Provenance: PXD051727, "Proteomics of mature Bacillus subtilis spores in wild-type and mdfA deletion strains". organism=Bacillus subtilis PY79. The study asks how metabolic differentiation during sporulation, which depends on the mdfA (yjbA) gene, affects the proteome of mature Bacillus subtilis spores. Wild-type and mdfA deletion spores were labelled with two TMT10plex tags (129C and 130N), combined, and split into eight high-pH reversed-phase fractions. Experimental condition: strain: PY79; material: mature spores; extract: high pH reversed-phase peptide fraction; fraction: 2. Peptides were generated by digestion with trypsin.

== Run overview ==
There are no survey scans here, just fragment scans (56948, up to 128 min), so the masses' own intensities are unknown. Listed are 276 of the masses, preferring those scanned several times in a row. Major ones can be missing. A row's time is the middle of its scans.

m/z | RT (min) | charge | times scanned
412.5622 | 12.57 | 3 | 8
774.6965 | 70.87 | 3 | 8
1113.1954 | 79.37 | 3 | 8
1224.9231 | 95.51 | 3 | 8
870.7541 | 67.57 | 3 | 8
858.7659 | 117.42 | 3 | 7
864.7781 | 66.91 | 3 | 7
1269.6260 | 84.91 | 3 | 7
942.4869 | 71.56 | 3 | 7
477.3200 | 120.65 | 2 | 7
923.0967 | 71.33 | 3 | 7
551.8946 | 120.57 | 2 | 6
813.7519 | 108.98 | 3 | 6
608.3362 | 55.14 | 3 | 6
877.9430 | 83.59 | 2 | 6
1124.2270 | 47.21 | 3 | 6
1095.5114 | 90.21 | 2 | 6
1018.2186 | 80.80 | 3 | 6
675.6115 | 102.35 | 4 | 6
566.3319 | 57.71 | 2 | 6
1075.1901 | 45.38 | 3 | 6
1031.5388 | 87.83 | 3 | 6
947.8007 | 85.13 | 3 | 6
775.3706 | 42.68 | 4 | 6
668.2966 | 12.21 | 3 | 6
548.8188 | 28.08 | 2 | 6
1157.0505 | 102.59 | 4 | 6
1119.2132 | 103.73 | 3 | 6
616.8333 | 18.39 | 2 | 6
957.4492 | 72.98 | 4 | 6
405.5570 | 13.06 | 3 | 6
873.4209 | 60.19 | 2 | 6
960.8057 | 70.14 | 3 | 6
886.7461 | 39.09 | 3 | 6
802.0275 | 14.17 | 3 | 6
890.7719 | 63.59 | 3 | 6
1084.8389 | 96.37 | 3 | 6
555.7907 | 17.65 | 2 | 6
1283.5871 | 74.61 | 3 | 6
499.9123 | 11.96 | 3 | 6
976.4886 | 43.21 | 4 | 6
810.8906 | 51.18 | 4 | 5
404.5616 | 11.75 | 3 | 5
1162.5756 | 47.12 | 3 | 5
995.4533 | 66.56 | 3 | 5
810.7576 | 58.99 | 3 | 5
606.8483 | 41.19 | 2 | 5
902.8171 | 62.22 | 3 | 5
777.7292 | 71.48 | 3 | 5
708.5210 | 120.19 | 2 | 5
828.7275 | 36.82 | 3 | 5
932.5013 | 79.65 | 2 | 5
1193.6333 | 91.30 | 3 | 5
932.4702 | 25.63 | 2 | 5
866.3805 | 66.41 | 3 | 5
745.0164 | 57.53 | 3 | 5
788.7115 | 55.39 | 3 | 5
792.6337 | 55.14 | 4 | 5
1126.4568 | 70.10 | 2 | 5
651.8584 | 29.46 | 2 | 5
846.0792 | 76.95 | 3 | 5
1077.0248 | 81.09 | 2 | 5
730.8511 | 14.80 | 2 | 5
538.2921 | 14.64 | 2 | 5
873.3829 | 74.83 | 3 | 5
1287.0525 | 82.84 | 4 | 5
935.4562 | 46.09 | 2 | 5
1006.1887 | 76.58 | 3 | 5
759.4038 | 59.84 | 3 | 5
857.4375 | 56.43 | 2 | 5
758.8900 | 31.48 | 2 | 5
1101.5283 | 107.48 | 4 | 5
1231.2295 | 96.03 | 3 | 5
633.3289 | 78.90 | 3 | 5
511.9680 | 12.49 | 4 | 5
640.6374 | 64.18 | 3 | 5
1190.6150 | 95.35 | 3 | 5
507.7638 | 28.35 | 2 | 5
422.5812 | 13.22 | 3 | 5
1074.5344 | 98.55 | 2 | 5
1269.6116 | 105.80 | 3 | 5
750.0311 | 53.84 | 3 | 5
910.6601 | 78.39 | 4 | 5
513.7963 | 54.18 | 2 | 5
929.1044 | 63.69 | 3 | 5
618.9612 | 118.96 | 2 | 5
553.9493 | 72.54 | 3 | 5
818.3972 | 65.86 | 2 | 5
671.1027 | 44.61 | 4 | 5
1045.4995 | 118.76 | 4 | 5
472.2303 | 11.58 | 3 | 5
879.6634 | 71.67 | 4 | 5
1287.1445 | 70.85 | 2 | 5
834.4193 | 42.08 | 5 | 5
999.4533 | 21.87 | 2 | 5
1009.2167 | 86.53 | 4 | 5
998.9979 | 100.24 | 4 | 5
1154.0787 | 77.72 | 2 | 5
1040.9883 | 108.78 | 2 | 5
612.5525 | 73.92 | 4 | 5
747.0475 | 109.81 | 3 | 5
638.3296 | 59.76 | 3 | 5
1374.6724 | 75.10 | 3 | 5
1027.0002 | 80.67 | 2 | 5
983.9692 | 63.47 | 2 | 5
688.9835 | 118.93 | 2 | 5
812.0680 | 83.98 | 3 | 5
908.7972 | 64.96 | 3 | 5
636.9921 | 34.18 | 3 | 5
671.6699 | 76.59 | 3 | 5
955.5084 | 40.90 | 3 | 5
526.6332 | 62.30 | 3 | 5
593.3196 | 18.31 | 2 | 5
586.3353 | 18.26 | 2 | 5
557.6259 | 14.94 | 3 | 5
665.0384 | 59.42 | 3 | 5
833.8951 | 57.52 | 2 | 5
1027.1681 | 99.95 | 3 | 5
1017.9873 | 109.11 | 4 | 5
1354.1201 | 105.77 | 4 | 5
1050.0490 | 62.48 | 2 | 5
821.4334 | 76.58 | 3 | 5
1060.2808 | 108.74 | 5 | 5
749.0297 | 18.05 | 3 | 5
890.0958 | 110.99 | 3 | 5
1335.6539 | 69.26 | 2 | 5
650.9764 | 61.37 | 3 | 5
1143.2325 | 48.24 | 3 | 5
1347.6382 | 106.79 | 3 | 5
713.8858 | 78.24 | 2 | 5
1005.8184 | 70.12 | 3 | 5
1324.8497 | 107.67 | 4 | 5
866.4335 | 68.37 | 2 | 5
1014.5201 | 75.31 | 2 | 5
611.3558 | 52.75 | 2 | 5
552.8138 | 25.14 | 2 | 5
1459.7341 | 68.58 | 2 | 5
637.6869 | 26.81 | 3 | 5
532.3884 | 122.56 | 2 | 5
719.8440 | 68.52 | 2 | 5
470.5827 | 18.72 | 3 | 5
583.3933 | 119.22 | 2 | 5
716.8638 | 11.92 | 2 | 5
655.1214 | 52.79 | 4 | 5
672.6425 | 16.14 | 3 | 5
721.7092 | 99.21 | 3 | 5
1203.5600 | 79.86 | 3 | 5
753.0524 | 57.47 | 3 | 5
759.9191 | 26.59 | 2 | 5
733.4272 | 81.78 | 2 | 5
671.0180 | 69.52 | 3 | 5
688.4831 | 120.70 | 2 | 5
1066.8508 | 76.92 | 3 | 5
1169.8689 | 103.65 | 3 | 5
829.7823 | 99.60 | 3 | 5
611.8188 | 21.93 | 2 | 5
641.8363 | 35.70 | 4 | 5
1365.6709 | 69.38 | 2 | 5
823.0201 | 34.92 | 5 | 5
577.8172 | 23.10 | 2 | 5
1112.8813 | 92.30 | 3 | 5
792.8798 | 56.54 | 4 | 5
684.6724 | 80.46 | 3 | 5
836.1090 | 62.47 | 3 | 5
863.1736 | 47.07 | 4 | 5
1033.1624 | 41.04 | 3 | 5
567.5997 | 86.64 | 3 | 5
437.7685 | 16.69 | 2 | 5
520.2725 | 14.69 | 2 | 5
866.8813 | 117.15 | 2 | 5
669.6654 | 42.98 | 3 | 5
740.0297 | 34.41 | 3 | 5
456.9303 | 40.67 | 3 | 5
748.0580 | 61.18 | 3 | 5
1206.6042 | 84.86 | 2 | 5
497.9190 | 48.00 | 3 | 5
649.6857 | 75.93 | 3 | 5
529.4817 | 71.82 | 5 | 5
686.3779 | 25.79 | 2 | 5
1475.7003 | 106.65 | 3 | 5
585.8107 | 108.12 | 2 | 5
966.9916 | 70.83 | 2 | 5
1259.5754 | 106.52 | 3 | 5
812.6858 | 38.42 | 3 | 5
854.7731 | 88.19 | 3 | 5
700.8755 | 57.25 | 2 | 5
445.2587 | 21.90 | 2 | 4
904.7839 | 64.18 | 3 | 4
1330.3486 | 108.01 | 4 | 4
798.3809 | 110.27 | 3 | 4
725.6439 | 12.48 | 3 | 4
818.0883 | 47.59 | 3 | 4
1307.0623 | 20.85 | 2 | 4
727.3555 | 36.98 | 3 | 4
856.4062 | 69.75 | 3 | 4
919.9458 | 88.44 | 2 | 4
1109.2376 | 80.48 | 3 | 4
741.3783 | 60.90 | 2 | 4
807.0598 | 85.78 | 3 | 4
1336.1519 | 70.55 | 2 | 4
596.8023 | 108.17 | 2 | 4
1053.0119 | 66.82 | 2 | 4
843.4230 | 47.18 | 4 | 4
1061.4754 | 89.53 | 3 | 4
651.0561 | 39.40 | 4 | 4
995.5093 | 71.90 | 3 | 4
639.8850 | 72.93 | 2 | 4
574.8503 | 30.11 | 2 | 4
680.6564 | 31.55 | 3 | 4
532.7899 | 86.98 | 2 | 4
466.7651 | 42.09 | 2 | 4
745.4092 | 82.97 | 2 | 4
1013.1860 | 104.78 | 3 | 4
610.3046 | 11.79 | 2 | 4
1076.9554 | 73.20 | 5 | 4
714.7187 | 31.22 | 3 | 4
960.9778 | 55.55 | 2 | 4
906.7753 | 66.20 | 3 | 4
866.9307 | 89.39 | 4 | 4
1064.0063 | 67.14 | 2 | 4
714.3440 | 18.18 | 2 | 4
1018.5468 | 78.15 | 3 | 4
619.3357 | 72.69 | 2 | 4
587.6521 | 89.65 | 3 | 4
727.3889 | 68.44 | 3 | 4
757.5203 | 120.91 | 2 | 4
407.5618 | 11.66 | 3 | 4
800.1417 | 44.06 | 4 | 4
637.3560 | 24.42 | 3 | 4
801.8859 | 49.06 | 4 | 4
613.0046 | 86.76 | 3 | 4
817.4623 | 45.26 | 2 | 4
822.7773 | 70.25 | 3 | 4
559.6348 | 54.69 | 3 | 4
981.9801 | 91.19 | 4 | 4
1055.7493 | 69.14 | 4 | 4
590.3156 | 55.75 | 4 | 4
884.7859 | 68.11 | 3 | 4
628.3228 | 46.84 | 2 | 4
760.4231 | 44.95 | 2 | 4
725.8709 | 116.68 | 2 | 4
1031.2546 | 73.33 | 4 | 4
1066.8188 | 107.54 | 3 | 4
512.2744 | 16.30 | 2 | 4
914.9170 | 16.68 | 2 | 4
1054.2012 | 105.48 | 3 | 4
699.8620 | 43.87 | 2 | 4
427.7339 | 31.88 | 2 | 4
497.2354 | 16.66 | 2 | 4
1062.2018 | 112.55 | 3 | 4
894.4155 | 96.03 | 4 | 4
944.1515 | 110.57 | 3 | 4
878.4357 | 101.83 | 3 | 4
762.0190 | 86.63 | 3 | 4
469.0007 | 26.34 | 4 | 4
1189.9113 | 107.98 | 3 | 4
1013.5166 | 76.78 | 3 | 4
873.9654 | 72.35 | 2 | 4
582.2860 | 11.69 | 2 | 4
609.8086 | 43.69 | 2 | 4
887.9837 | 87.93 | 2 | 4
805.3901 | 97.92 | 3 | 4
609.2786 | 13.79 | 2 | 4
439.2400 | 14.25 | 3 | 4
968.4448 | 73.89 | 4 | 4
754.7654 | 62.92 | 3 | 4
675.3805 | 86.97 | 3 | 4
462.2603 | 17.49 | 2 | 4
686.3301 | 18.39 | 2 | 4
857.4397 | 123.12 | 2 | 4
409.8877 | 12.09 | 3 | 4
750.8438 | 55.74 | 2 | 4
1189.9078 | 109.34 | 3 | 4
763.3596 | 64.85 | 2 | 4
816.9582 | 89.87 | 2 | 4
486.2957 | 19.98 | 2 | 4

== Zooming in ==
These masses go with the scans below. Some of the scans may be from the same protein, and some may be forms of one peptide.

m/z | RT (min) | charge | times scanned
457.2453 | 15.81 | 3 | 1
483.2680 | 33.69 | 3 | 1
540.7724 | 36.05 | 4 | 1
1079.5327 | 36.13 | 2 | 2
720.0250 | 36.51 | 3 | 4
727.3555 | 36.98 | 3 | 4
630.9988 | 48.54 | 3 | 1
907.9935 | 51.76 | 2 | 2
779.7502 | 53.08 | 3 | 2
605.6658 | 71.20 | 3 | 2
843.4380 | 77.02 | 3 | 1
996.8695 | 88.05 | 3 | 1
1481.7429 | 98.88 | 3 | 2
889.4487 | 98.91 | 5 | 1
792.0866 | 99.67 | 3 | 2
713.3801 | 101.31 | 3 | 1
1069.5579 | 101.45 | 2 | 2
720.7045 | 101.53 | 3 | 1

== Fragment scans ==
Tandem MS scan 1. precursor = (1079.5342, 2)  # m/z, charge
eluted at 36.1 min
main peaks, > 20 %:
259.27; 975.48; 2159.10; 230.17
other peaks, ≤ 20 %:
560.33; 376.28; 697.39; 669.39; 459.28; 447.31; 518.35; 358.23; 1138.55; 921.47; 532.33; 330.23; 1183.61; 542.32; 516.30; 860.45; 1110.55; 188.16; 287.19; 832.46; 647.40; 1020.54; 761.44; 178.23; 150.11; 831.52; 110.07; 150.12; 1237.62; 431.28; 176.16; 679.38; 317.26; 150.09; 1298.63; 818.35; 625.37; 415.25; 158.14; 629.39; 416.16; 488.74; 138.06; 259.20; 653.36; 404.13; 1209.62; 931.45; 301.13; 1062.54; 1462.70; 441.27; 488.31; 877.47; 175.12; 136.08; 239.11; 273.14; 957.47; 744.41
Fragment annotation:
376.28 → y1
447.31 → y2
518.35 → y3
647.40 → y4
761.44 → y5
921.47 → y6
1020.54 → y7
1183.61 → y8
1298.63 → y9
287.19 → b1
358.23 → b2
459.28 → b3
560.33 → b4
697.39 → b5
860.45 → b6
975.48 → b7
1138.55 → b8
1237.62 → b9
629.39 → y4-H2O
744.41 → y5-NH3
441.27 → b3-H2O
542.32 → b4-H2O
679.38 → b5-H2O
957.47 → b7-H2O
259.20 → a1
330.23 → a2
431.28 → a3
532.33 → a4
669.39 → a5
832.46 → a6
1110.55 → a8
1209.62 → a9
239.11 → int(TH)
273.14 → int(HY-CO)
301.13 → int(HY)
404.13 → int(C(cam)NE)
416.16 → int(HYD)
110.07 → immonium H
136.08 → immonium Y
230.17 → intact tag
Top candidate: (tmt)-GATTHYDYVC(cam)NEAAK(tmt)
Assignment confidence: firm
From: 6,7-dimethyl-8-ribityllumazine synthase (ribH, P11998)

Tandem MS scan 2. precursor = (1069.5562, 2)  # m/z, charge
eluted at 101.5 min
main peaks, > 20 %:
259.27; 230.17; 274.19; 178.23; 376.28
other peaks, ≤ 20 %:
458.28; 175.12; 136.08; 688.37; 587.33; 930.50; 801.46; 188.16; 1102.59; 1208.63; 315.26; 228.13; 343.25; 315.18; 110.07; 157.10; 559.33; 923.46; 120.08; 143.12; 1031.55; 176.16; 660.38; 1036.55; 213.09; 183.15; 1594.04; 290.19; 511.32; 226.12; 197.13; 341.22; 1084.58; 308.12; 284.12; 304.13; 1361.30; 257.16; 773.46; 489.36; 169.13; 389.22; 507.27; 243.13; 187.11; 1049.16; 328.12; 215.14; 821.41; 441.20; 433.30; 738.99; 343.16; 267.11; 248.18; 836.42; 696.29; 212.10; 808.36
Fragment annotation:
175.12 → y1
274.19 → y2
389.22 → y3
923.46 → y8
1036.55 → y9
1208.63 → y11
343.25 → b1
458.28 → b2
587.33 → b3
688.37 → b4
801.46 → b5
930.50 → b6
1031.55 → b7
1102.59 → b8
257.16 → y2-NH3
1084.58 → b8-H2O
315.26 → a1
559.33 → a3
660.38 → a4
773.46 → a5
308.12 → int(SGY)
343.16 → int(VQD)
136.08 → immonium Y
230.17 → intact tag
Top candidate: (tmt)-IDETIETAISGYVQDVR
Assignment confidence: good
From: 3-methyl-2-oxobutanoate hydroxymethyltransferase (panB, A3F346)

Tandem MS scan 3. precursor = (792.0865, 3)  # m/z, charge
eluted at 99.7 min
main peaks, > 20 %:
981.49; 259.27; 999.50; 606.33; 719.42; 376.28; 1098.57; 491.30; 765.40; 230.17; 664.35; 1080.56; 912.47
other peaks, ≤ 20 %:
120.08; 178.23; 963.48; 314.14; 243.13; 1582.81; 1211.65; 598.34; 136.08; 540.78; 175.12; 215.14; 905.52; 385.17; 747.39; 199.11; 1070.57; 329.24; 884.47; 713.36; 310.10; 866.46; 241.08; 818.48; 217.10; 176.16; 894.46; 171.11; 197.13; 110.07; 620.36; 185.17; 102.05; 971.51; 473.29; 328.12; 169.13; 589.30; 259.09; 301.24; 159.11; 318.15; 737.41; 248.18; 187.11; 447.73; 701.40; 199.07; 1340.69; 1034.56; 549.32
Fragment annotation:
376.28 → y1
491.30 → y2
606.33 → y3
719.42 → y4
818.48 → y5
905.52 → y6
1034.56 → y7
329.24 → b1
549.32 → b3
664.35 → b4
765.40 → b5
912.47 → b6
999.50 → b7
1098.57 → b8
1211.65 → b9
1340.69 → b10
473.29 → y2-H2O
589.30 → y3-NH3
701.40 → y4-H2O
747.39 → b5-H2O
894.46 → b6-H2O
981.49 → b7-H2O
1080.56 → b8-H2O
301.24 → a1
737.41 → a5
884.47 → a6
971.51 → a7
1070.57 → a8
159.11 → int(SV-CO)
187.11 → int(SV)
215.14 → int(LE-CO)
241.08 → int(EE-H2O)
243.13 → int(LE)
259.09 → int(EE)
102.05 → immonium E
120.08 → immonium F
136.08 → immonium Y
230.17 → intact tag
Top candidate: (tmt)-VYGDTFSVLEESVLN(deam)DK(tmt)
Assignment confidence: firm
From: Uncharacterized HTH-type transcriptional regulator YtcD (ytcD, O34533)

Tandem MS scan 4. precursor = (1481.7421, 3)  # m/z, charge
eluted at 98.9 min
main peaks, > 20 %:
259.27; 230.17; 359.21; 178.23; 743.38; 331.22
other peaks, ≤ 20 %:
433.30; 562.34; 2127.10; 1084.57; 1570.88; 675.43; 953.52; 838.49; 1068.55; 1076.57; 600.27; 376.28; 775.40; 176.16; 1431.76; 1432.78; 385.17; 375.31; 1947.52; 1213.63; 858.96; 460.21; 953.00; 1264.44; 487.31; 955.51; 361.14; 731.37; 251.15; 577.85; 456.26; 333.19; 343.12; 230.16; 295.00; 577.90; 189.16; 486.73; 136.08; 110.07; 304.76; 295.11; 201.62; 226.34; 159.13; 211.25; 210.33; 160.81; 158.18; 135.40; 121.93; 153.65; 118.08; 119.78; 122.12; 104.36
Fragment annotation:
376.28 → y1
433.30 → y2
562.34 → y3
675.43 → y4
838.49 → y5
953.52 → y6
1068.55 → y7
359.21 → b1
456.26 → b2
743.38 → b5
1084.57 → b8
1570.88 → b10
331.22 → a1
385.17 → int(PTAD)
136.08 → immonium Y
230.17 → intact tag
Top candidate: (tmt)-EPTADLLDEK(tmt)PQQSDETELGISYDEIDDYLEGK(tmt)
Assignment confidence: good
From: NH(3)-dependent NAD(+) synthetase (nadE, P08164)

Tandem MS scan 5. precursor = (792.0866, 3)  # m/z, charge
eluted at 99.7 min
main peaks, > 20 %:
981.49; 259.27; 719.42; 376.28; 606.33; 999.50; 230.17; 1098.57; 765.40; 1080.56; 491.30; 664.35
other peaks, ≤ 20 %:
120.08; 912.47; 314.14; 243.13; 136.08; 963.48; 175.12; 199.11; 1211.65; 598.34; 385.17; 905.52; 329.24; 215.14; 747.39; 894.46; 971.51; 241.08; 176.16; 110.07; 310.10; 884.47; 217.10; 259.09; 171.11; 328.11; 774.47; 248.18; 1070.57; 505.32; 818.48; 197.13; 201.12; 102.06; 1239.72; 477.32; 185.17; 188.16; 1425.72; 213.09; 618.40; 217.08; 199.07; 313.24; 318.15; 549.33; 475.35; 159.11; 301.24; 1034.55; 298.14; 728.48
Same precursor as scan 3 and at about the same time. The peaks in common include that scan's b9, y1, y2, y3, y4, y5, y6 and y7.
Fragment annotation:
376.28 → y1
491.30 → y2
606.33 → y3
719.42 → y4
818.48 → y5
905.52 → y6
1034.55 → y7
329.24 → b1
549.33 → b3
664.35 → b4
765.40 → b5
912.47 → b6
999.50 → b7
1098.57 → b8
1211.65 → b9
747.39 → b5-H2O
894.46 → b6-H2O
981.49 → b7-H2O
1080.56 → b8-H2O
301.24 → a1
884.47 → a6
971.51 → a7
1070.57 → a8
199.07 → int(DT-H2O)
215.14 → int(LE-CO)
217.08 → int(DT)
241.08 → int(EE-H2O)
243.13 → int(LE)
259.09 → int(EE)
102.06 → immonium E
120.08 → immonium F
136.08 → immonium Y
230.17 → intact tag
Top candidate: (tmt)-VYGDTFSVLEESVLN(deam)DK(tmt)
Assignment confidence: firm
From: Uncharacterized HTH-type transcriptional regulator YtcD (ytcD, O34533)

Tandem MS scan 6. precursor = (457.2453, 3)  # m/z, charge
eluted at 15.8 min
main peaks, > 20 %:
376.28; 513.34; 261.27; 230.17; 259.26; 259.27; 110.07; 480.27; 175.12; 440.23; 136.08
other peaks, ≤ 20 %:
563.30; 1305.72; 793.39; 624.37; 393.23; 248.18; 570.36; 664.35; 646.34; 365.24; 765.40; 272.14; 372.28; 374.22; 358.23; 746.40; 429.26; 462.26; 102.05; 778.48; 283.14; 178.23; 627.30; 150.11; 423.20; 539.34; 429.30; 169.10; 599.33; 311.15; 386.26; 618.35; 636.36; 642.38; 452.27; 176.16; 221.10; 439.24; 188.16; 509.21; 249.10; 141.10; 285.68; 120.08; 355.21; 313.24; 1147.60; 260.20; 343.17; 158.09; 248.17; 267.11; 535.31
Fragment annotation:
376.28 → y1
513.34 → y2
642.38 → y3
393.23 → b1
480.27 → b2
627.30 → b3
624.37 → y3-H2O
462.26 → b2-H2O
563.30 → b3-CH4SO
664.35 → b4-CH4SO
793.39 → b5-CH4SO
365.24 → a1
452.27 → a2
102.05 → immonium E
110.07 → immonium H
136.08 → immonium Y
230.17 → intact tag
Top candidate: (tmt)-YSM(ox)TEHK(tmt)
Assignment confidence: firm
From: NH(3)-dependent NAD(+) synthetase (nadE, P08164)

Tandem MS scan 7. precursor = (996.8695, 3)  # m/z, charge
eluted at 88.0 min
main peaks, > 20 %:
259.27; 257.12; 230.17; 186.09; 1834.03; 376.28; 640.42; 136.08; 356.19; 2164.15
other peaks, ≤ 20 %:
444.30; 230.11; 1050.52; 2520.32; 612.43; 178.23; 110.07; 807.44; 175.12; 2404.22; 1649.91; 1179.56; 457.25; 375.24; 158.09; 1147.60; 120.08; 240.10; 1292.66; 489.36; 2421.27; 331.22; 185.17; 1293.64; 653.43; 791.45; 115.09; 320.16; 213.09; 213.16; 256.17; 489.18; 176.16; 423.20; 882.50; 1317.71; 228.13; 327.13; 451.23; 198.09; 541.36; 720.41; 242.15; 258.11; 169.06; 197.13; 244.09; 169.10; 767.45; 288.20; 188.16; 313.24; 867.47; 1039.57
Fragment annotation:
175.12 → y1
288.20 → y2
375.24 → y3
807.44 → y7
1050.52 → y10
1179.56 → y11
1292.66 → y12
1649.91 → y13
1834.03 → y15
2164.15 → y19
2421.27 → y21
2520.32 → y22
186.09 → b2
257.12 → b3
356.19 → b4
2404.22 → y21-NH3
169.06 → b2-NH3
240.10 → b3-NH3
158.09 → a2
185.17 → int(VI-CO)
213.16 → int(VI)
228.13 → int(VQ)
230.11 → int(QE-CO)
242.15 → int(AAV)
244.09 → int(GAD)
258.11 → int(QE)
120.08 → immonium F
230.17 → intact tag
Top candidate: NAAVIVQESGADALK(tmt)LEGGEGVFESIR
Assignment confidence: firm
From: 3-methyl-2-oxobutanoate hydroxymethyltransferase (panB, A3F346)

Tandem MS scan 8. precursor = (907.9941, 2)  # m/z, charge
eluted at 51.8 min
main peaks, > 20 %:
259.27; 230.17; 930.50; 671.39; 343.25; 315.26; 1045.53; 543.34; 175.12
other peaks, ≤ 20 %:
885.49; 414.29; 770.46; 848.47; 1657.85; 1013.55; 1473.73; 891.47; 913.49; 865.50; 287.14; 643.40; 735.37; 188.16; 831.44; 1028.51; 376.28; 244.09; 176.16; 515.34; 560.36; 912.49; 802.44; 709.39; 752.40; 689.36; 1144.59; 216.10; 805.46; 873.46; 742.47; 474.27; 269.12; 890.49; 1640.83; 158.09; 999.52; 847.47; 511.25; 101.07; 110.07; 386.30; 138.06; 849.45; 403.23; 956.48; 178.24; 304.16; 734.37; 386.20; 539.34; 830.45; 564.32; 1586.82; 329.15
Fragment annotation:
175.12 → y1
304.16 → y2
403.23 → y3
474.27 → y4
689.36 → y6
802.44 → y7
930.50 → y8
1045.53 → y9
1144.59 → y10
343.25 → b1
414.29 → b2
543.34 → b3
671.39 → b4
770.46 → b5
885.49 → b6
1013.55 → b7
158.09 → y1-NH3
287.14 → y2-NH3
386.20 → y3-NH3
912.49 → y8-H2O
1028.51 → y9-NH3
315.26 → a1
386.30 → a2
515.34 → a3
643.40 → a4
742.47 → a5
216.10 → int(SQ)
244.09 → int(N(deam)Q)
329.15 → int(AEQ)
101.07 → immonium Q
230.17 → intact tag
Top candidate: (tmt)-IAEQVN(deam)QLSQAVER
Assignment confidence: firm
From: Protein YxeE (yxeE, P54944)

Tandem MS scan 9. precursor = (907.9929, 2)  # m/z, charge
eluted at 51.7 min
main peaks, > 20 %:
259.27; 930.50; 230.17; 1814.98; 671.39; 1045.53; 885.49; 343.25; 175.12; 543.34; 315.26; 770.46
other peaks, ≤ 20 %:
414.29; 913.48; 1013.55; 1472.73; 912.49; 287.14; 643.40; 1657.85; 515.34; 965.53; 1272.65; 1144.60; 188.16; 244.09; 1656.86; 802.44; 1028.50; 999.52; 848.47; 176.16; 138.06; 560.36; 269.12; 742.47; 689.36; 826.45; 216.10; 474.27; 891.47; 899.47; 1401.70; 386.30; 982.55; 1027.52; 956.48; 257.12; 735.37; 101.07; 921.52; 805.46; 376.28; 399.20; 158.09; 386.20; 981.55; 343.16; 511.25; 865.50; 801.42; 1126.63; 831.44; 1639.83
The same precursor as scan 8 and at about the same time. Recurring here: that scan's b7, y1, y4, y6, y7, y8, y9 and y10.
Fragment annotation:
175.12 → y1
474.27 → y4
689.36 → y6
802.44 → y7
930.50 → y8
1045.53 → y9
1144.60 → y10
1272.65 → y11
1401.70 → y12
1472.73 → y13
343.25 → b1
414.29 → b2
543.34 → b3
671.39 → b4
770.46 → b5
885.49 → b6
1013.55 → b7
1126.63 → b8
158.09 → y1-NH3
287.14 → y2-NH3
386.20 → y3-NH3
912.49 → y8-H2O
913.48 → y8-NH3
1027.52 → y9-H2O
1028.50 → y9-NH3
315.26 → a1
386.30 → a2
515.34 → a3
643.40 → a4
742.47 → a5
1814.98 → p
216.10 → int(SQ)
244.09 → int(N(deam)Q)
343.16 → int(QVN(deam))
101.07 → immonium Q
230.17 → intact tag
Top candidate: (tmt)-IAEQVN(deam)QLSQAVER
Assignment confidence: firm
From: Protein YxeE (yxeE, P54944)

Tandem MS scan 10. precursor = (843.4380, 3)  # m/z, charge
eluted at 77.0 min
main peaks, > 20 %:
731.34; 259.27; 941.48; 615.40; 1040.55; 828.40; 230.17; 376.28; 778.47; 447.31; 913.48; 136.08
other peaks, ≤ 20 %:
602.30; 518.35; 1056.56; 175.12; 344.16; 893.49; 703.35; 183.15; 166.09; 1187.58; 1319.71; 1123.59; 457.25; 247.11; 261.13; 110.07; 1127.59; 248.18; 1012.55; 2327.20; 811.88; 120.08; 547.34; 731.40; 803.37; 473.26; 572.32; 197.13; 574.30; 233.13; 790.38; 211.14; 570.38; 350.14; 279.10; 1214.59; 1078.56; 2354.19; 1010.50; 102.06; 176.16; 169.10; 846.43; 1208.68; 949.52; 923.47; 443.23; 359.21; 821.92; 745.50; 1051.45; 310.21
Fragment annotation:
376.28 → y1
447.31 → y2
518.35 → y3
615.40 → y4
778.47 → y5
893.49 → y6
1056.56 → y7
1127.59 → y8
359.21 → b1
473.26 → b2
602.30 → b3
731.34 → b4
828.40 → b5
941.48 → b6
1040.55 → b7
1187.58 → b8
923.47 → b6-H2O
1123.59 → b8-CH4SO
574.30 → a3
703.35 → a4
913.48 → a6
1012.55 → a7
169.10 → int(PA)
183.15 → int(PI-CO)
211.14 → int(PI)
233.13 → int(M(ox)L-CO)
247.11 → int(VM(ox))
261.13 → int(M(ox)L)
279.10 → int(YD)
310.21 → int(PIV)
350.14 → int(AYD)
457.25 → int(PIVM(ox))
102.06 → immonium E
136.08 → immonium Y
230.17 → intact tag
Top candidate: (tmt)-ENEEPIVM(ox)LTAYDYPAAK(tmt)
Assignment confidence: firm
From: 3-methyl-2-oxobutanoate hydroxymethyltransferase (panB, A3F346)

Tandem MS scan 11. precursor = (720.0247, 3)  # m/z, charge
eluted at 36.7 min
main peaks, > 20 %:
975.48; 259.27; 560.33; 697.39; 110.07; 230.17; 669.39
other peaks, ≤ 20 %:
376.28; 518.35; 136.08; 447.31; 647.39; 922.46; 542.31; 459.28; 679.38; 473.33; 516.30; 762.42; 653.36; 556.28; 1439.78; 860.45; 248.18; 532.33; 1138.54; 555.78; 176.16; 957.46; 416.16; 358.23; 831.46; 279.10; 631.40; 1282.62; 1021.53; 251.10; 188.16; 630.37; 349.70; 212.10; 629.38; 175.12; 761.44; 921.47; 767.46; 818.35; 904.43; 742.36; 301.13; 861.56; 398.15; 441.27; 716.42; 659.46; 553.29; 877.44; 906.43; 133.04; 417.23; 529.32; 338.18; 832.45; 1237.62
The same neutral mass as scan 1, at another charge. Shared peaks include scan 1's b8, b9, y1, y2, y3, y4, y5 and y6.
Fragment annotation:
376.28 → y1
447.31 → y2
518.35 → y3
647.39 → y4
761.44 → y5
921.47 → y6
358.23 → b2
459.28 → b3
560.33 → b4
697.39 → b5
860.45 → b6
975.48 → b7
1138.54 → b8
1237.62 → b9
629.38 → y4-H2O
630.37 → y4-NH3
904.43 → y6-NH3
441.27 → b3-H2O
542.31 → b4-H2O
679.38 → b5-H2O
957.46 → b7-H2O
532.33 → a4
669.39 → a5
832.45 → a6
251.10 → int(YD-CO)
279.10 → int(YD)
301.13 → int(HY)
416.16 → int(HYD)
110.07 → immonium H
133.04 → immonium C(cam)
136.08 → immonium Y
230.17 → intact tag
Top candidate: (tmt)-GATTHYDYVC(cam)NEAAK(tmt)
Assignment confidence: firm
From: 6,7-dimethyl-8-ribityllumazine synthase (ribH, P11998)

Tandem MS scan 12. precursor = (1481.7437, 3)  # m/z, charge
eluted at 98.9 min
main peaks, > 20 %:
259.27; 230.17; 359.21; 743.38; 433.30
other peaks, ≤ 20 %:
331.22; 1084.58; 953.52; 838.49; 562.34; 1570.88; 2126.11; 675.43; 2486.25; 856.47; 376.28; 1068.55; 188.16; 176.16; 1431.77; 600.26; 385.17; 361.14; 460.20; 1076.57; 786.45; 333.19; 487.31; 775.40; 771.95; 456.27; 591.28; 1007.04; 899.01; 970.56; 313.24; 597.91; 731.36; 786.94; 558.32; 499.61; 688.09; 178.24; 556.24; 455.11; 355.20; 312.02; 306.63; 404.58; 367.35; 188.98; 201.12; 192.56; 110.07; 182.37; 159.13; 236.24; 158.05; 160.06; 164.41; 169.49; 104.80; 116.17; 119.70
Same precursor as scan 4 and at about the same time. Shared peaks include scan 4's b10, y1, y2, y3, y4, y5, y6 and y7.
Fragment annotation:
376.28 → y1
433.30 → y2
562.34 → y3
675.43 → y4
838.49 → y5
953.52 → y6
1068.55 → y7
359.21 → b1
456.27 → b2
743.38 → b5
856.47 → b6
1084.58 → b8
1570.88 → b10
2126.11 → b15
331.22 → a1
385.17 → int(PTAD)
487.31 → int(EK(tmt))
556.24 → int(PQQSD)
230.17 → intact tag
Top candidate: (tmt)-EPTADLLDEK(tmt)PQQSDETELGISYDEIDDYLEGK(tmt)
Assignment confidence: good
From: NH(3)-dependent NAD(+) synthetase (nadE, P08164)

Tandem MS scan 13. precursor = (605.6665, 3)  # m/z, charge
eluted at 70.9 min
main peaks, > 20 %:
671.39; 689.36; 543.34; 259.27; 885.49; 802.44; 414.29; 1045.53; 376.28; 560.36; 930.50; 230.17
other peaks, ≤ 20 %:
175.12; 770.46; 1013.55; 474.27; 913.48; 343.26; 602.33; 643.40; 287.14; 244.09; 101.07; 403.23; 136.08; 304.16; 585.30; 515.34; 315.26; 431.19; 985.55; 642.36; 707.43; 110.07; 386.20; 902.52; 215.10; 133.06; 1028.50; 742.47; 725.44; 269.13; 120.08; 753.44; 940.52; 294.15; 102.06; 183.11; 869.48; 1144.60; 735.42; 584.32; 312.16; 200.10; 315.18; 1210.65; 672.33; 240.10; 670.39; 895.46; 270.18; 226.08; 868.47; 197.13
The same neutral mass as scan 8, at another charge, but 19 min later. Recurring here: scan 8's y2, y3, y4, y6, y7, y8, y9 and y10.
Fragment annotation:
175.12 → y1
304.16 → y2
403.23 → y3
474.27 → y4
602.33 → y5
689.36 → y6
802.44 → y7
930.50 → y8
1045.53 → y9
1144.60 → y10
343.26 → b1
414.29 → b2
543.34 → b3
671.39 → b4
770.46 → b5
885.49 → b6
1013.55 → b7
287.14 → y2-NH3
386.20 → y3-NH3
584.32 → y5-H2O
585.30 → y5-NH3
672.33 → y6-NH3
913.48 → y8-NH3
1028.50 → y9-NH3
753.44 → b5-NH3
868.47 → b6-NH3
315.26 → a1
515.34 → a3
643.40 → a4
742.47 → a5
985.55 → a7
200.10 → int(QA)
215.10 → int(VN(deam))
244.09 → int(N(deam)Q)
101.07 → immonium Q
102.06 → immonium E
230.17 → intact tag
Top candidate: (tmt)-IAEQVN(deam)QLSQAVER
Assignment confidence: firm
From: Protein YxeE (yxeE, P54944)

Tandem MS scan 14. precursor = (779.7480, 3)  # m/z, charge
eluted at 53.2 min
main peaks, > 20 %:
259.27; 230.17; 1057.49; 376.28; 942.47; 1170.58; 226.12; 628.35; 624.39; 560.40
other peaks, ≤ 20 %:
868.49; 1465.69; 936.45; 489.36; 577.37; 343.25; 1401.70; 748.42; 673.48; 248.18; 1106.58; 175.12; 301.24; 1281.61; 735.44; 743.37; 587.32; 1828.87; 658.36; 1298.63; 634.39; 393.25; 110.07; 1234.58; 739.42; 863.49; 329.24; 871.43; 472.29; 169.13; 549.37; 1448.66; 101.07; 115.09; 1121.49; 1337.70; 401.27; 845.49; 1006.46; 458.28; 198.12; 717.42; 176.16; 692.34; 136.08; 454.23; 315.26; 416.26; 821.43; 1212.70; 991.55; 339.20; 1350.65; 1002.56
Fragment annotation:
376.28 → y1
489.36 → y2
560.40 → y3
673.48 → y4
401.27 → y5²⁺
343.25 → b1
577.37 → b3
634.39 → b4
735.44 → b5
863.49 → b6
991.55 → b7
1106.58 → b8
1350.65 → b10
1465.69 → b11
717.42 → b5-H2O
845.49 → b6-H2O
1448.66 → b11-NH3
315.26 → a1
549.37 → a3
101.07 → immonium Q
110.07 → immonium H
230.17 → intact tag
Top candidate: (tmt)-LPHGTQQDEDDAQLALK(tmt)
Assignment confidence: good
From: NH(3)-dependent NAD(+) synthetase (nadE, P08164)

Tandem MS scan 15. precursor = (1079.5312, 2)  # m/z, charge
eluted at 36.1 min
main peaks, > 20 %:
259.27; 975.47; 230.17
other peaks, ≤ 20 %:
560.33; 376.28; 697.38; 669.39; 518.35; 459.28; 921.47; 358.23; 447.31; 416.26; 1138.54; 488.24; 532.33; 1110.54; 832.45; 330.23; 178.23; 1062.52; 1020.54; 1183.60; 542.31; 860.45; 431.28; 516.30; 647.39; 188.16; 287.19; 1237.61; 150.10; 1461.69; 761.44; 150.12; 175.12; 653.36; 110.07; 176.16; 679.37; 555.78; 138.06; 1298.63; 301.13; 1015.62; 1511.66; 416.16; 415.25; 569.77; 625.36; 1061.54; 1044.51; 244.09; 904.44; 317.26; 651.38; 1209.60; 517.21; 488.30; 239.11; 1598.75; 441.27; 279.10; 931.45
Same neutral mass as scan 11, in a different charge state. Recurring here: scan 11's b8, b9, y1, y2, y3, y4, y5 and y6.
Fragment annotation:
376.28 → y1
447.31 → y2
518.35 → y3
647.39 → y4
761.44 → y5
921.47 → y6
1020.54 → y7
1183.60 → y8
1298.63 → y9
1461.69 → y10
1598.75 → y11
287.19 → b1
358.23 → b2
459.28 → b3
560.33 → b4
697.38 → b5
860.45 → b6
975.47 → b7
488.24 → b7²⁺
1138.54 → b8
569.77 → b8²⁺
1237.61 → b9
904.44 → y6-NH3
441.27 → b3-H2O
542.31 → b4-H2O
679.37 → b5-H2O
330.23 → a2
431.28 → a3
532.33 → a4
669.39 → a5
832.45 → a6
1110.54 → a8
1209.60 → a9
239.11 → int(TH)
244.09 → int(NE)
279.10 → int(YD)
301.13 → int(HY)
416.16 → int(HYD)
517.21 → int(THYD)
110.07 → immonium H
230.17 → intact tag
Top candidate: (tmt)-GATTHYDYVC(cam)NEAAK(tmt)
Assignment confidence: firm
From: 6,7-dimethyl-8-ribityllumazine synthase (ribH, P11998)

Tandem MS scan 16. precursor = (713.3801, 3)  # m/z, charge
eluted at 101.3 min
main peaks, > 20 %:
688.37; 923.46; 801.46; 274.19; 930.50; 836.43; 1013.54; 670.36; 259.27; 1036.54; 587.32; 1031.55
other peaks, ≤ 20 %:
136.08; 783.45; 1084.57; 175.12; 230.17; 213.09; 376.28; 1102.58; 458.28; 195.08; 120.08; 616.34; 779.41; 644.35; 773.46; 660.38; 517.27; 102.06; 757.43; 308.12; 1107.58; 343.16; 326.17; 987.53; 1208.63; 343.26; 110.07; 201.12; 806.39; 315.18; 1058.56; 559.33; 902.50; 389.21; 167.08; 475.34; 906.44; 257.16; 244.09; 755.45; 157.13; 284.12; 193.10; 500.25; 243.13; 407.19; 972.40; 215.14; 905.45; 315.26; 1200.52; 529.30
The same neutral mass as scan 2, at another charge and at about the same time. Shared peaks include that scan's b7, b8, y1, y2, y3, y8, y9 and y11.
Fragment annotation:
175.12 → y1
274.19 → y2
389.21 → y3
517.27 → y4
616.34 → y5
779.41 → y6
836.43 → y7
923.46 → y8
1036.54 → y9
1107.58 → y10
1208.63 → y11
343.26 → b1
458.28 → b2
587.32 → b3
688.37 → b4
801.46 → b5
930.50 → b6
1031.55 → b7
1102.58 → b8
257.16 → y2-NH3
500.25 → y4-NH3
905.45 → y8-H2O
670.36 → b4-H2O
783.45 → b5-H2O
1013.54 → b7-H2O
1084.57 → b8-H2O
315.26 → a1
559.33 → a3
660.38 → a4
773.46 → a5
902.50 → a6
201.12 → int(IS)
215.14 → int(TI)
243.13 → int(IE)
244.09 → int(QD)
308.12 → int(SGY)
343.16 → int(VQD)
407.19 → int(SGYV)
102.06 → immonium E
136.08 → immonium Y
230.17 → intact tag
Top candidate: (tmt)-IDETIETAISGYVQDVR
Assignment confidence: firm
From: 3-methyl-2-oxobutanoate hydroxymethyltransferase (panB, A3F346)

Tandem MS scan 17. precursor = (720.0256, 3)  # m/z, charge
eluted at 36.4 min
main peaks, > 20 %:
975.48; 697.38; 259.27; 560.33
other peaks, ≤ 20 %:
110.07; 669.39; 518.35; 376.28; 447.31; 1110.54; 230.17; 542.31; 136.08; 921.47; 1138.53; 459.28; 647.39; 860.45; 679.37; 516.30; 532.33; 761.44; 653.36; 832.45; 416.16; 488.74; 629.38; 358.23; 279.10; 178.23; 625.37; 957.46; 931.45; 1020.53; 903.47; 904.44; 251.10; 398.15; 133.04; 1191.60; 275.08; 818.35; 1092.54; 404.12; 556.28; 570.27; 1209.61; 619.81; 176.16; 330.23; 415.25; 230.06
The same neutral mass as scan 1, in a different charge state and at about the same time. Recurring here: scan 1's b8, y1, y2, y3, y4, y5, y6 and y7.
Fragment annotation:
376.28 → y1
447.31 → y2
518.35 → y3
647.39 → y4
761.44 → y5
921.47 → y6
1020.53 → y7
358.23 → b2
459.28 → b3
560.33 → b4
697.38 → b5
860.45 → b6
975.48 → b7
1138.53 → b8
629.38 → y4-H2O
904.44 → y6-NH3
542.31 → b4-H2O
679.37 → b5-H2O
957.46 → b7-H2O
330.23 → a2
532.33 → a4
669.39 → a5
832.45 → a6
1110.54 → a8
251.10 → int(YD-CO)
275.08 → int(C(cam)N)
279.10 → int(YD)
404.12 → int(C(cam)NE)
416.16 → int(HYD)
110.07 → immonium H
133.04 → immonium C(cam)
136.08 → immonium Y
230.17 → intact tag
Top candidate: (tmt)-GATTHYDYVC(cam)NEAAK(tmt)
Assignment confidence: firm
From: 6,7-dimethyl-8-ribityllumazine synthase (ribH, P11998)

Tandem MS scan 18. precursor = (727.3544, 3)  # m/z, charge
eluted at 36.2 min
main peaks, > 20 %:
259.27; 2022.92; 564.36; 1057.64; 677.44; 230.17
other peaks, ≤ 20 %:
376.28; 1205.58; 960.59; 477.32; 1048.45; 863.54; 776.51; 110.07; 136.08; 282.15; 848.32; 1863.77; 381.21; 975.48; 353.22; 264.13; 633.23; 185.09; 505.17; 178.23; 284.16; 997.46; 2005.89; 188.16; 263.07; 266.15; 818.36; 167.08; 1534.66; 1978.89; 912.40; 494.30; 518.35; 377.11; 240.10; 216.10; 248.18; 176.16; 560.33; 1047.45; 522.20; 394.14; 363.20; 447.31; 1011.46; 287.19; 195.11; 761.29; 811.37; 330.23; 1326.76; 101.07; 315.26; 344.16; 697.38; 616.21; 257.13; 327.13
Fragment annotation:
376.28 → y1
447.31 → y2
518.35 → y3
1205.58 → y8
287.19 → b1
560.33 → b4
697.38 → b5
975.48 → b7
330.23 → a2
110.07 → immonium H
136.08 → immonium Y
230.17 → intact tag
Top candidate: (tmt)-GATTHYDYVC(cam)NEAAK(tmt) with a sodium ion in place of a proton (+21.982 Da) (unlocalised)
Assignment confidence: tentative
From: 6,7-dimethyl-8-ribityllumazine synthase (ribH, P11998), if the peptide is right

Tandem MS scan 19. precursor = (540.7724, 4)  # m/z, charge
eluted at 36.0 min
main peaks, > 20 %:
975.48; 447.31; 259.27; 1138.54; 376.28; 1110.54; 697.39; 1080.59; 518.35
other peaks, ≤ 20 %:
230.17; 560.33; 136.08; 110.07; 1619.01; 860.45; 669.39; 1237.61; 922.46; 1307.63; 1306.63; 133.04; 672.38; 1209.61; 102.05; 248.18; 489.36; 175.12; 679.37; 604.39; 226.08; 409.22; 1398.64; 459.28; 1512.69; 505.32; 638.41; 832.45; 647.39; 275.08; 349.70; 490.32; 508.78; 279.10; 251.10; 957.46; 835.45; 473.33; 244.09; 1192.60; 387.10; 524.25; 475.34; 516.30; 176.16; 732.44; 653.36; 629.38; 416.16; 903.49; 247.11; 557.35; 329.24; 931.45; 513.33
Fragment annotation:
376.28 → y1
447.31 → y2
518.35 → y3
647.39 → y4
459.28 → b3
560.33 → b4
697.39 → b5
860.45 → b6
975.48 → b7
1138.54 → b8
1237.61 → b9
629.38 → y4-H2O
679.37 → b5-H2O
957.46 → b7-H2O
669.39 → a5
832.45 → a6
1110.54 → a8
1209.61 → a9
226.08 → int(NE-H2O)
244.09 → int(NE)
251.10 → int(YD-CO)
275.08 → int(C(cam)N)
279.10 → int(YD)
416.16 → int(HYD)
102.05 → immonium E
110.07 → immonium H
133.04 → immonium C(cam)
136.08 → immonium Y
230.17 → intact tag
Top candidate: (tmt)-GATTHYDYVC(cam)NEAAK(tmt) with an M+2 precursor
Assignment confidence: fair
Other candidates: (tmt)-GATTHYDYVC(cam)N(deam)EAAK(tmt) with an M+1 precursor (speculative)
A deamidated peptide is hard to tell from a heavier isotope of the unmodified one.
From: 6,7-dimethyl-8-ribityllumazine synthase (ribH, P11998)

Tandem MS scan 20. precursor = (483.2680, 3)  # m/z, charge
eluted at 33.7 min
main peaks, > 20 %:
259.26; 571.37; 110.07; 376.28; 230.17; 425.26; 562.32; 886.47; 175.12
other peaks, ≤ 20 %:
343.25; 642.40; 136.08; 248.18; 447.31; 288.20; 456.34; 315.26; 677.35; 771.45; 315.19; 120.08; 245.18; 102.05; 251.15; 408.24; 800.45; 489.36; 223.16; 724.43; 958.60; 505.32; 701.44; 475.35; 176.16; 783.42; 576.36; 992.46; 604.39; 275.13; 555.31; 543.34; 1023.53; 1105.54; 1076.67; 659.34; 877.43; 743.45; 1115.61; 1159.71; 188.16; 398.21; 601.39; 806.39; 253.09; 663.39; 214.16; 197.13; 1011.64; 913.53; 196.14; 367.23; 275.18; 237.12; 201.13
Fragment annotation:
175.12 → y1
288.20 → y2
425.26 → y3
562.32 → y4
677.35 → y5
806.39 → y6
877.43 → y7
992.46 → y8
1105.54 → y9
343.25 → b1
456.34 → b2
571.37 → b3
642.40 → b4
771.45 → b5
886.47 → b6
1023.53 → b7
408.24 → y3-NH3
659.34 → y5-H2O
315.26 → a1
743.45 → a5
223.16 → int(HI-CO)
251.15 → int(HI)
253.09 → int(DH)
275.13 → int(HH)
102.05 → immonium E
110.07 → immonium H
230.17 → intact tag
Top candidate: (tmt)-ILDAEDHHIR
Assignment confidence: firm
From: UPF0053 protein YugS (yugS, O05241)

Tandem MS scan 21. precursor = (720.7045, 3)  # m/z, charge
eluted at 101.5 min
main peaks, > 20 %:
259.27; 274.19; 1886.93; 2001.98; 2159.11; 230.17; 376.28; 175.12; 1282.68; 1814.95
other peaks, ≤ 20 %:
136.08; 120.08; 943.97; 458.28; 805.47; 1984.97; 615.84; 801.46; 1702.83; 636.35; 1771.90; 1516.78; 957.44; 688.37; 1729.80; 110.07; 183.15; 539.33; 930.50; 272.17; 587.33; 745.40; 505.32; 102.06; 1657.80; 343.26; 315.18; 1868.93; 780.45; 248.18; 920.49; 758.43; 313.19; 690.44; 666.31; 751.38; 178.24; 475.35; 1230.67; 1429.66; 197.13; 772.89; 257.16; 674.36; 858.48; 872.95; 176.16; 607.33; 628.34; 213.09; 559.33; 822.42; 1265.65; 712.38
Compared with scan 16, the neutral mass is about 21.97 Da heavier. Recurring here: that scan's b1, b2, b3, b4, b5, y1 and y2.
Fragment annotation:
175.12 → y1
274.19 → y2
1702.83 → y15
343.26 → b1
458.28 → b2
587.33 → b3
688.37 → b4
801.46 → b5
1771.90 → b14
1886.93 → b15
257.16 → y2-NH3
1868.93 → b15-H2O
559.33 → a3
102.06 → immonium E
136.08 → immonium Y
230.17 → intact tag
Top candidate: (tmt)-IDETIETAISGYVQDVR plus a sodium ion in place of a proton (+21.982 Da), site not determined
Assignment confidence: good
From: 3-methyl-2-oxobutanoate hydroxymethyltransferase (panB, A3F346)

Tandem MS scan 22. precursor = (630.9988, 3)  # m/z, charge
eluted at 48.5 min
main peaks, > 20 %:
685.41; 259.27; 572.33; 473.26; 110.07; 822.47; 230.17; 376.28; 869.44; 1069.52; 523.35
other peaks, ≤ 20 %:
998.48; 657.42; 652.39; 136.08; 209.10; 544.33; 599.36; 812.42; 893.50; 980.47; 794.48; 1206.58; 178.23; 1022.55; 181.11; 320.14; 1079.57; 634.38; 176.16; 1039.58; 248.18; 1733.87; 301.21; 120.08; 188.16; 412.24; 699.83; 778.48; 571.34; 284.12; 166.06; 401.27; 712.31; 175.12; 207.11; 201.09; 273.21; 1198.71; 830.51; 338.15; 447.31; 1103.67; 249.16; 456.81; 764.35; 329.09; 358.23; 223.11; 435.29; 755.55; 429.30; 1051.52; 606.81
Fragment annotation:
376.28 → y1
523.35 → y2
652.39 → y3
812.42 → y4
869.44 → y5
998.48 → y6
1069.52 → y7
1206.58 → y8
301.21 → b1
358.23 → b2
473.26 → b3
572.33 → b4
685.41 → b5
822.47 → b6
893.50 → b7
1022.55 → b8
1079.57 → b9
634.38 → y3-H2O
980.47 → y6-H2O
1051.52 → y7-H2O
273.21 → a1
544.33 → a4
657.42 → a5
794.48 → a6
181.11 → int(HA-CO)
201.09 → int(AE)
209.10 → int(HA)
320.14 → int(HAE-H2O)
338.15 → int(HAE)
110.07 → immonium H
120.08 → immonium F
230.17 → intact tag
Top candidate: (tmt)-AGDVIHAEGC(cam)EFK(tmt)
Assignment confidence: firm
From: UPF0053 protein YugS (yugS, O05241)

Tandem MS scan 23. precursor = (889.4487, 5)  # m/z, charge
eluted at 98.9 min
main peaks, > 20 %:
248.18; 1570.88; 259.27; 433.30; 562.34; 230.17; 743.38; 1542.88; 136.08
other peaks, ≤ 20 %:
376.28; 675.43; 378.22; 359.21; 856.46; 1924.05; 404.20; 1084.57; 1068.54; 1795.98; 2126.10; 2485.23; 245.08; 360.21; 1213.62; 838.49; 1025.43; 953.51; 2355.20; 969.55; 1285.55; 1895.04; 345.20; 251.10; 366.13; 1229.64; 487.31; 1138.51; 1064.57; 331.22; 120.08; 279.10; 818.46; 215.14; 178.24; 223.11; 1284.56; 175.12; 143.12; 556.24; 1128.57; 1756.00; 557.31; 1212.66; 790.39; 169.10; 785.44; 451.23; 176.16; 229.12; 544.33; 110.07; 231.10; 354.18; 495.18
Same neutral mass as scan 12, in a different charge state and at about the same time. Recurring here: that scan's b15, y1, y2, y3, y4, y5, y6 and y7.
Fragment annotation:
376.28 → y1
433.30 → y2
562.34 → y3
675.43 → y4
838.49 → y5
953.51 → y6
1068.54 → y7
359.21 → b1
557.31 → b3
743.38 → b5
856.46 → b6
969.55 → b7
1084.57 → b8
1213.62 → b9
1570.88 → b10
1795.98 → b12
1924.05 → b13
2126.10 → b15
2485.23 → b18
544.33 → y3-H2O
331.22 → a1
1542.88 → a10
223.11 → int(SY-CO)
229.12 → int(DL)
231.10 → int(ET)
245.08 → int(DE)
251.10 → int(SY)
279.10 → int(YD)
354.18 → int(PQQ)
366.13 → int(SYD)
487.31 → int(EK(tmt))
495.18 → int(SYDE)
556.24 → int(PQQSD)
136.08 → immonium Y
230.17 → intact tag
Top candidate: (tmt)-EPTADLLDEK(tmt)PQQSDETELGISYDEIDDYLEGK(tmt)
Assignment confidence: firm
From: NH(3)-dependent NAD(+) synthetase (nadE, P08164)

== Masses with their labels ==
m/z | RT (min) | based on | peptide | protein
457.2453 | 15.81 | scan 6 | (tmt)-YSM(ox)TEHK(tmt) | nadE
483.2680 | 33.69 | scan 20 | (tmt)-ILDAEDHHIR | yugS
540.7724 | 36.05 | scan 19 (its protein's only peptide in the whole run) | (tmt)-GATTHYDYVC(cam)NEAAK(tmt) with an M+2 precursor (uncertain) | ribH (rests on one peptide)
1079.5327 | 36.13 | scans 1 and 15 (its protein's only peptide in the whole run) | (tmt)-GATTHYDYVC(cam)NEAAK(tmt) | ribH (rests on one peptide)
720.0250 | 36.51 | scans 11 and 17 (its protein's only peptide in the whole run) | (tmt)-GATTHYDYVC(cam)NEAAK(tmt) | ribH (rests on one peptide)
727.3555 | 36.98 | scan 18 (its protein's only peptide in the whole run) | (tmt)-GATTHYDYVC(cam)NEAAK(tmt) with a sodium ion in place of a proton (+21.982 Da); the site is not settled (only a guess) | ribH, if the peptide is right (rests on one peptide)
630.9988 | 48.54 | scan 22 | (tmt)-AGDVIHAEGC(cam)EFK(tmt) | yugS
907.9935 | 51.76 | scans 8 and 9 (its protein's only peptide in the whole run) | (tmt)-IAEQVN(deam)QLSQAVER | yxeE (rests on one peptide)
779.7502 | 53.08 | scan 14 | (tmt)-LPHGTQQDEDDAQLALK(tmt) | nadE
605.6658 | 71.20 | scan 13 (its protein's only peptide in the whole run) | (tmt)-IAEQVN(deam)QLSQAVER | yxeE (rests on one peptide)
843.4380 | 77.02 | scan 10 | (tmt)-ENEEPIVM(ox)LTAYDYPAAK(tmt) | panB
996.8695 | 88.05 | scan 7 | NAAVIVQESGADALK(tmt)LEGGEGVFESIR | panB
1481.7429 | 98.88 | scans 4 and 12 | (tmt)-EPTADLLDEK(tmt)PQQSDETELGISYDEIDDYLEGK(tmt) | nadE
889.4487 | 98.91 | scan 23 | (tmt)-EPTADLLDEK(tmt)PQQSDETELGISYDEIDDYLEGK(tmt) | nadE
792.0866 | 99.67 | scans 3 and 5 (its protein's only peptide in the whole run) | (tmt)-VYGDTFSVLEESVLN(deam)DK(tmt) | ytcD (rests on one peptide)
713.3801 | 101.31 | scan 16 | (tmt)-IDETIETAISGYVQDVR | panB
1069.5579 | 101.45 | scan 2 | (tmt)-IDETIETAISGYVQDVR | panB
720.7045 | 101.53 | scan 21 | (tmt)-IDETIETAISGYVQDVR and a sodium ion in place of a proton (+21.982 Da), position not fixed by the fragments | panB

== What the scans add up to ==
- Scans 2, 7, 10, 16 and 21: 3 peptides of 3-methyl-2-oxobutanoate hydroxymethyltransferase (panB, A3F346). These scans cover residues 12-29, 98-124 and 236-252 of its 277 residues.
- Scans 4, 6, 12, 14 and 23: 3 peptides of NH(3)-dependent NAD(+) synthetase (nadE, P08164). These scans cover residues 80-96, 207-239 and 253-259 of its 272 residues.
- Scans 20 and 22: 2 peptides of UPF0053 protein YugS (yugS, O05241). These scans cover residues 398-420 of its 429 residues.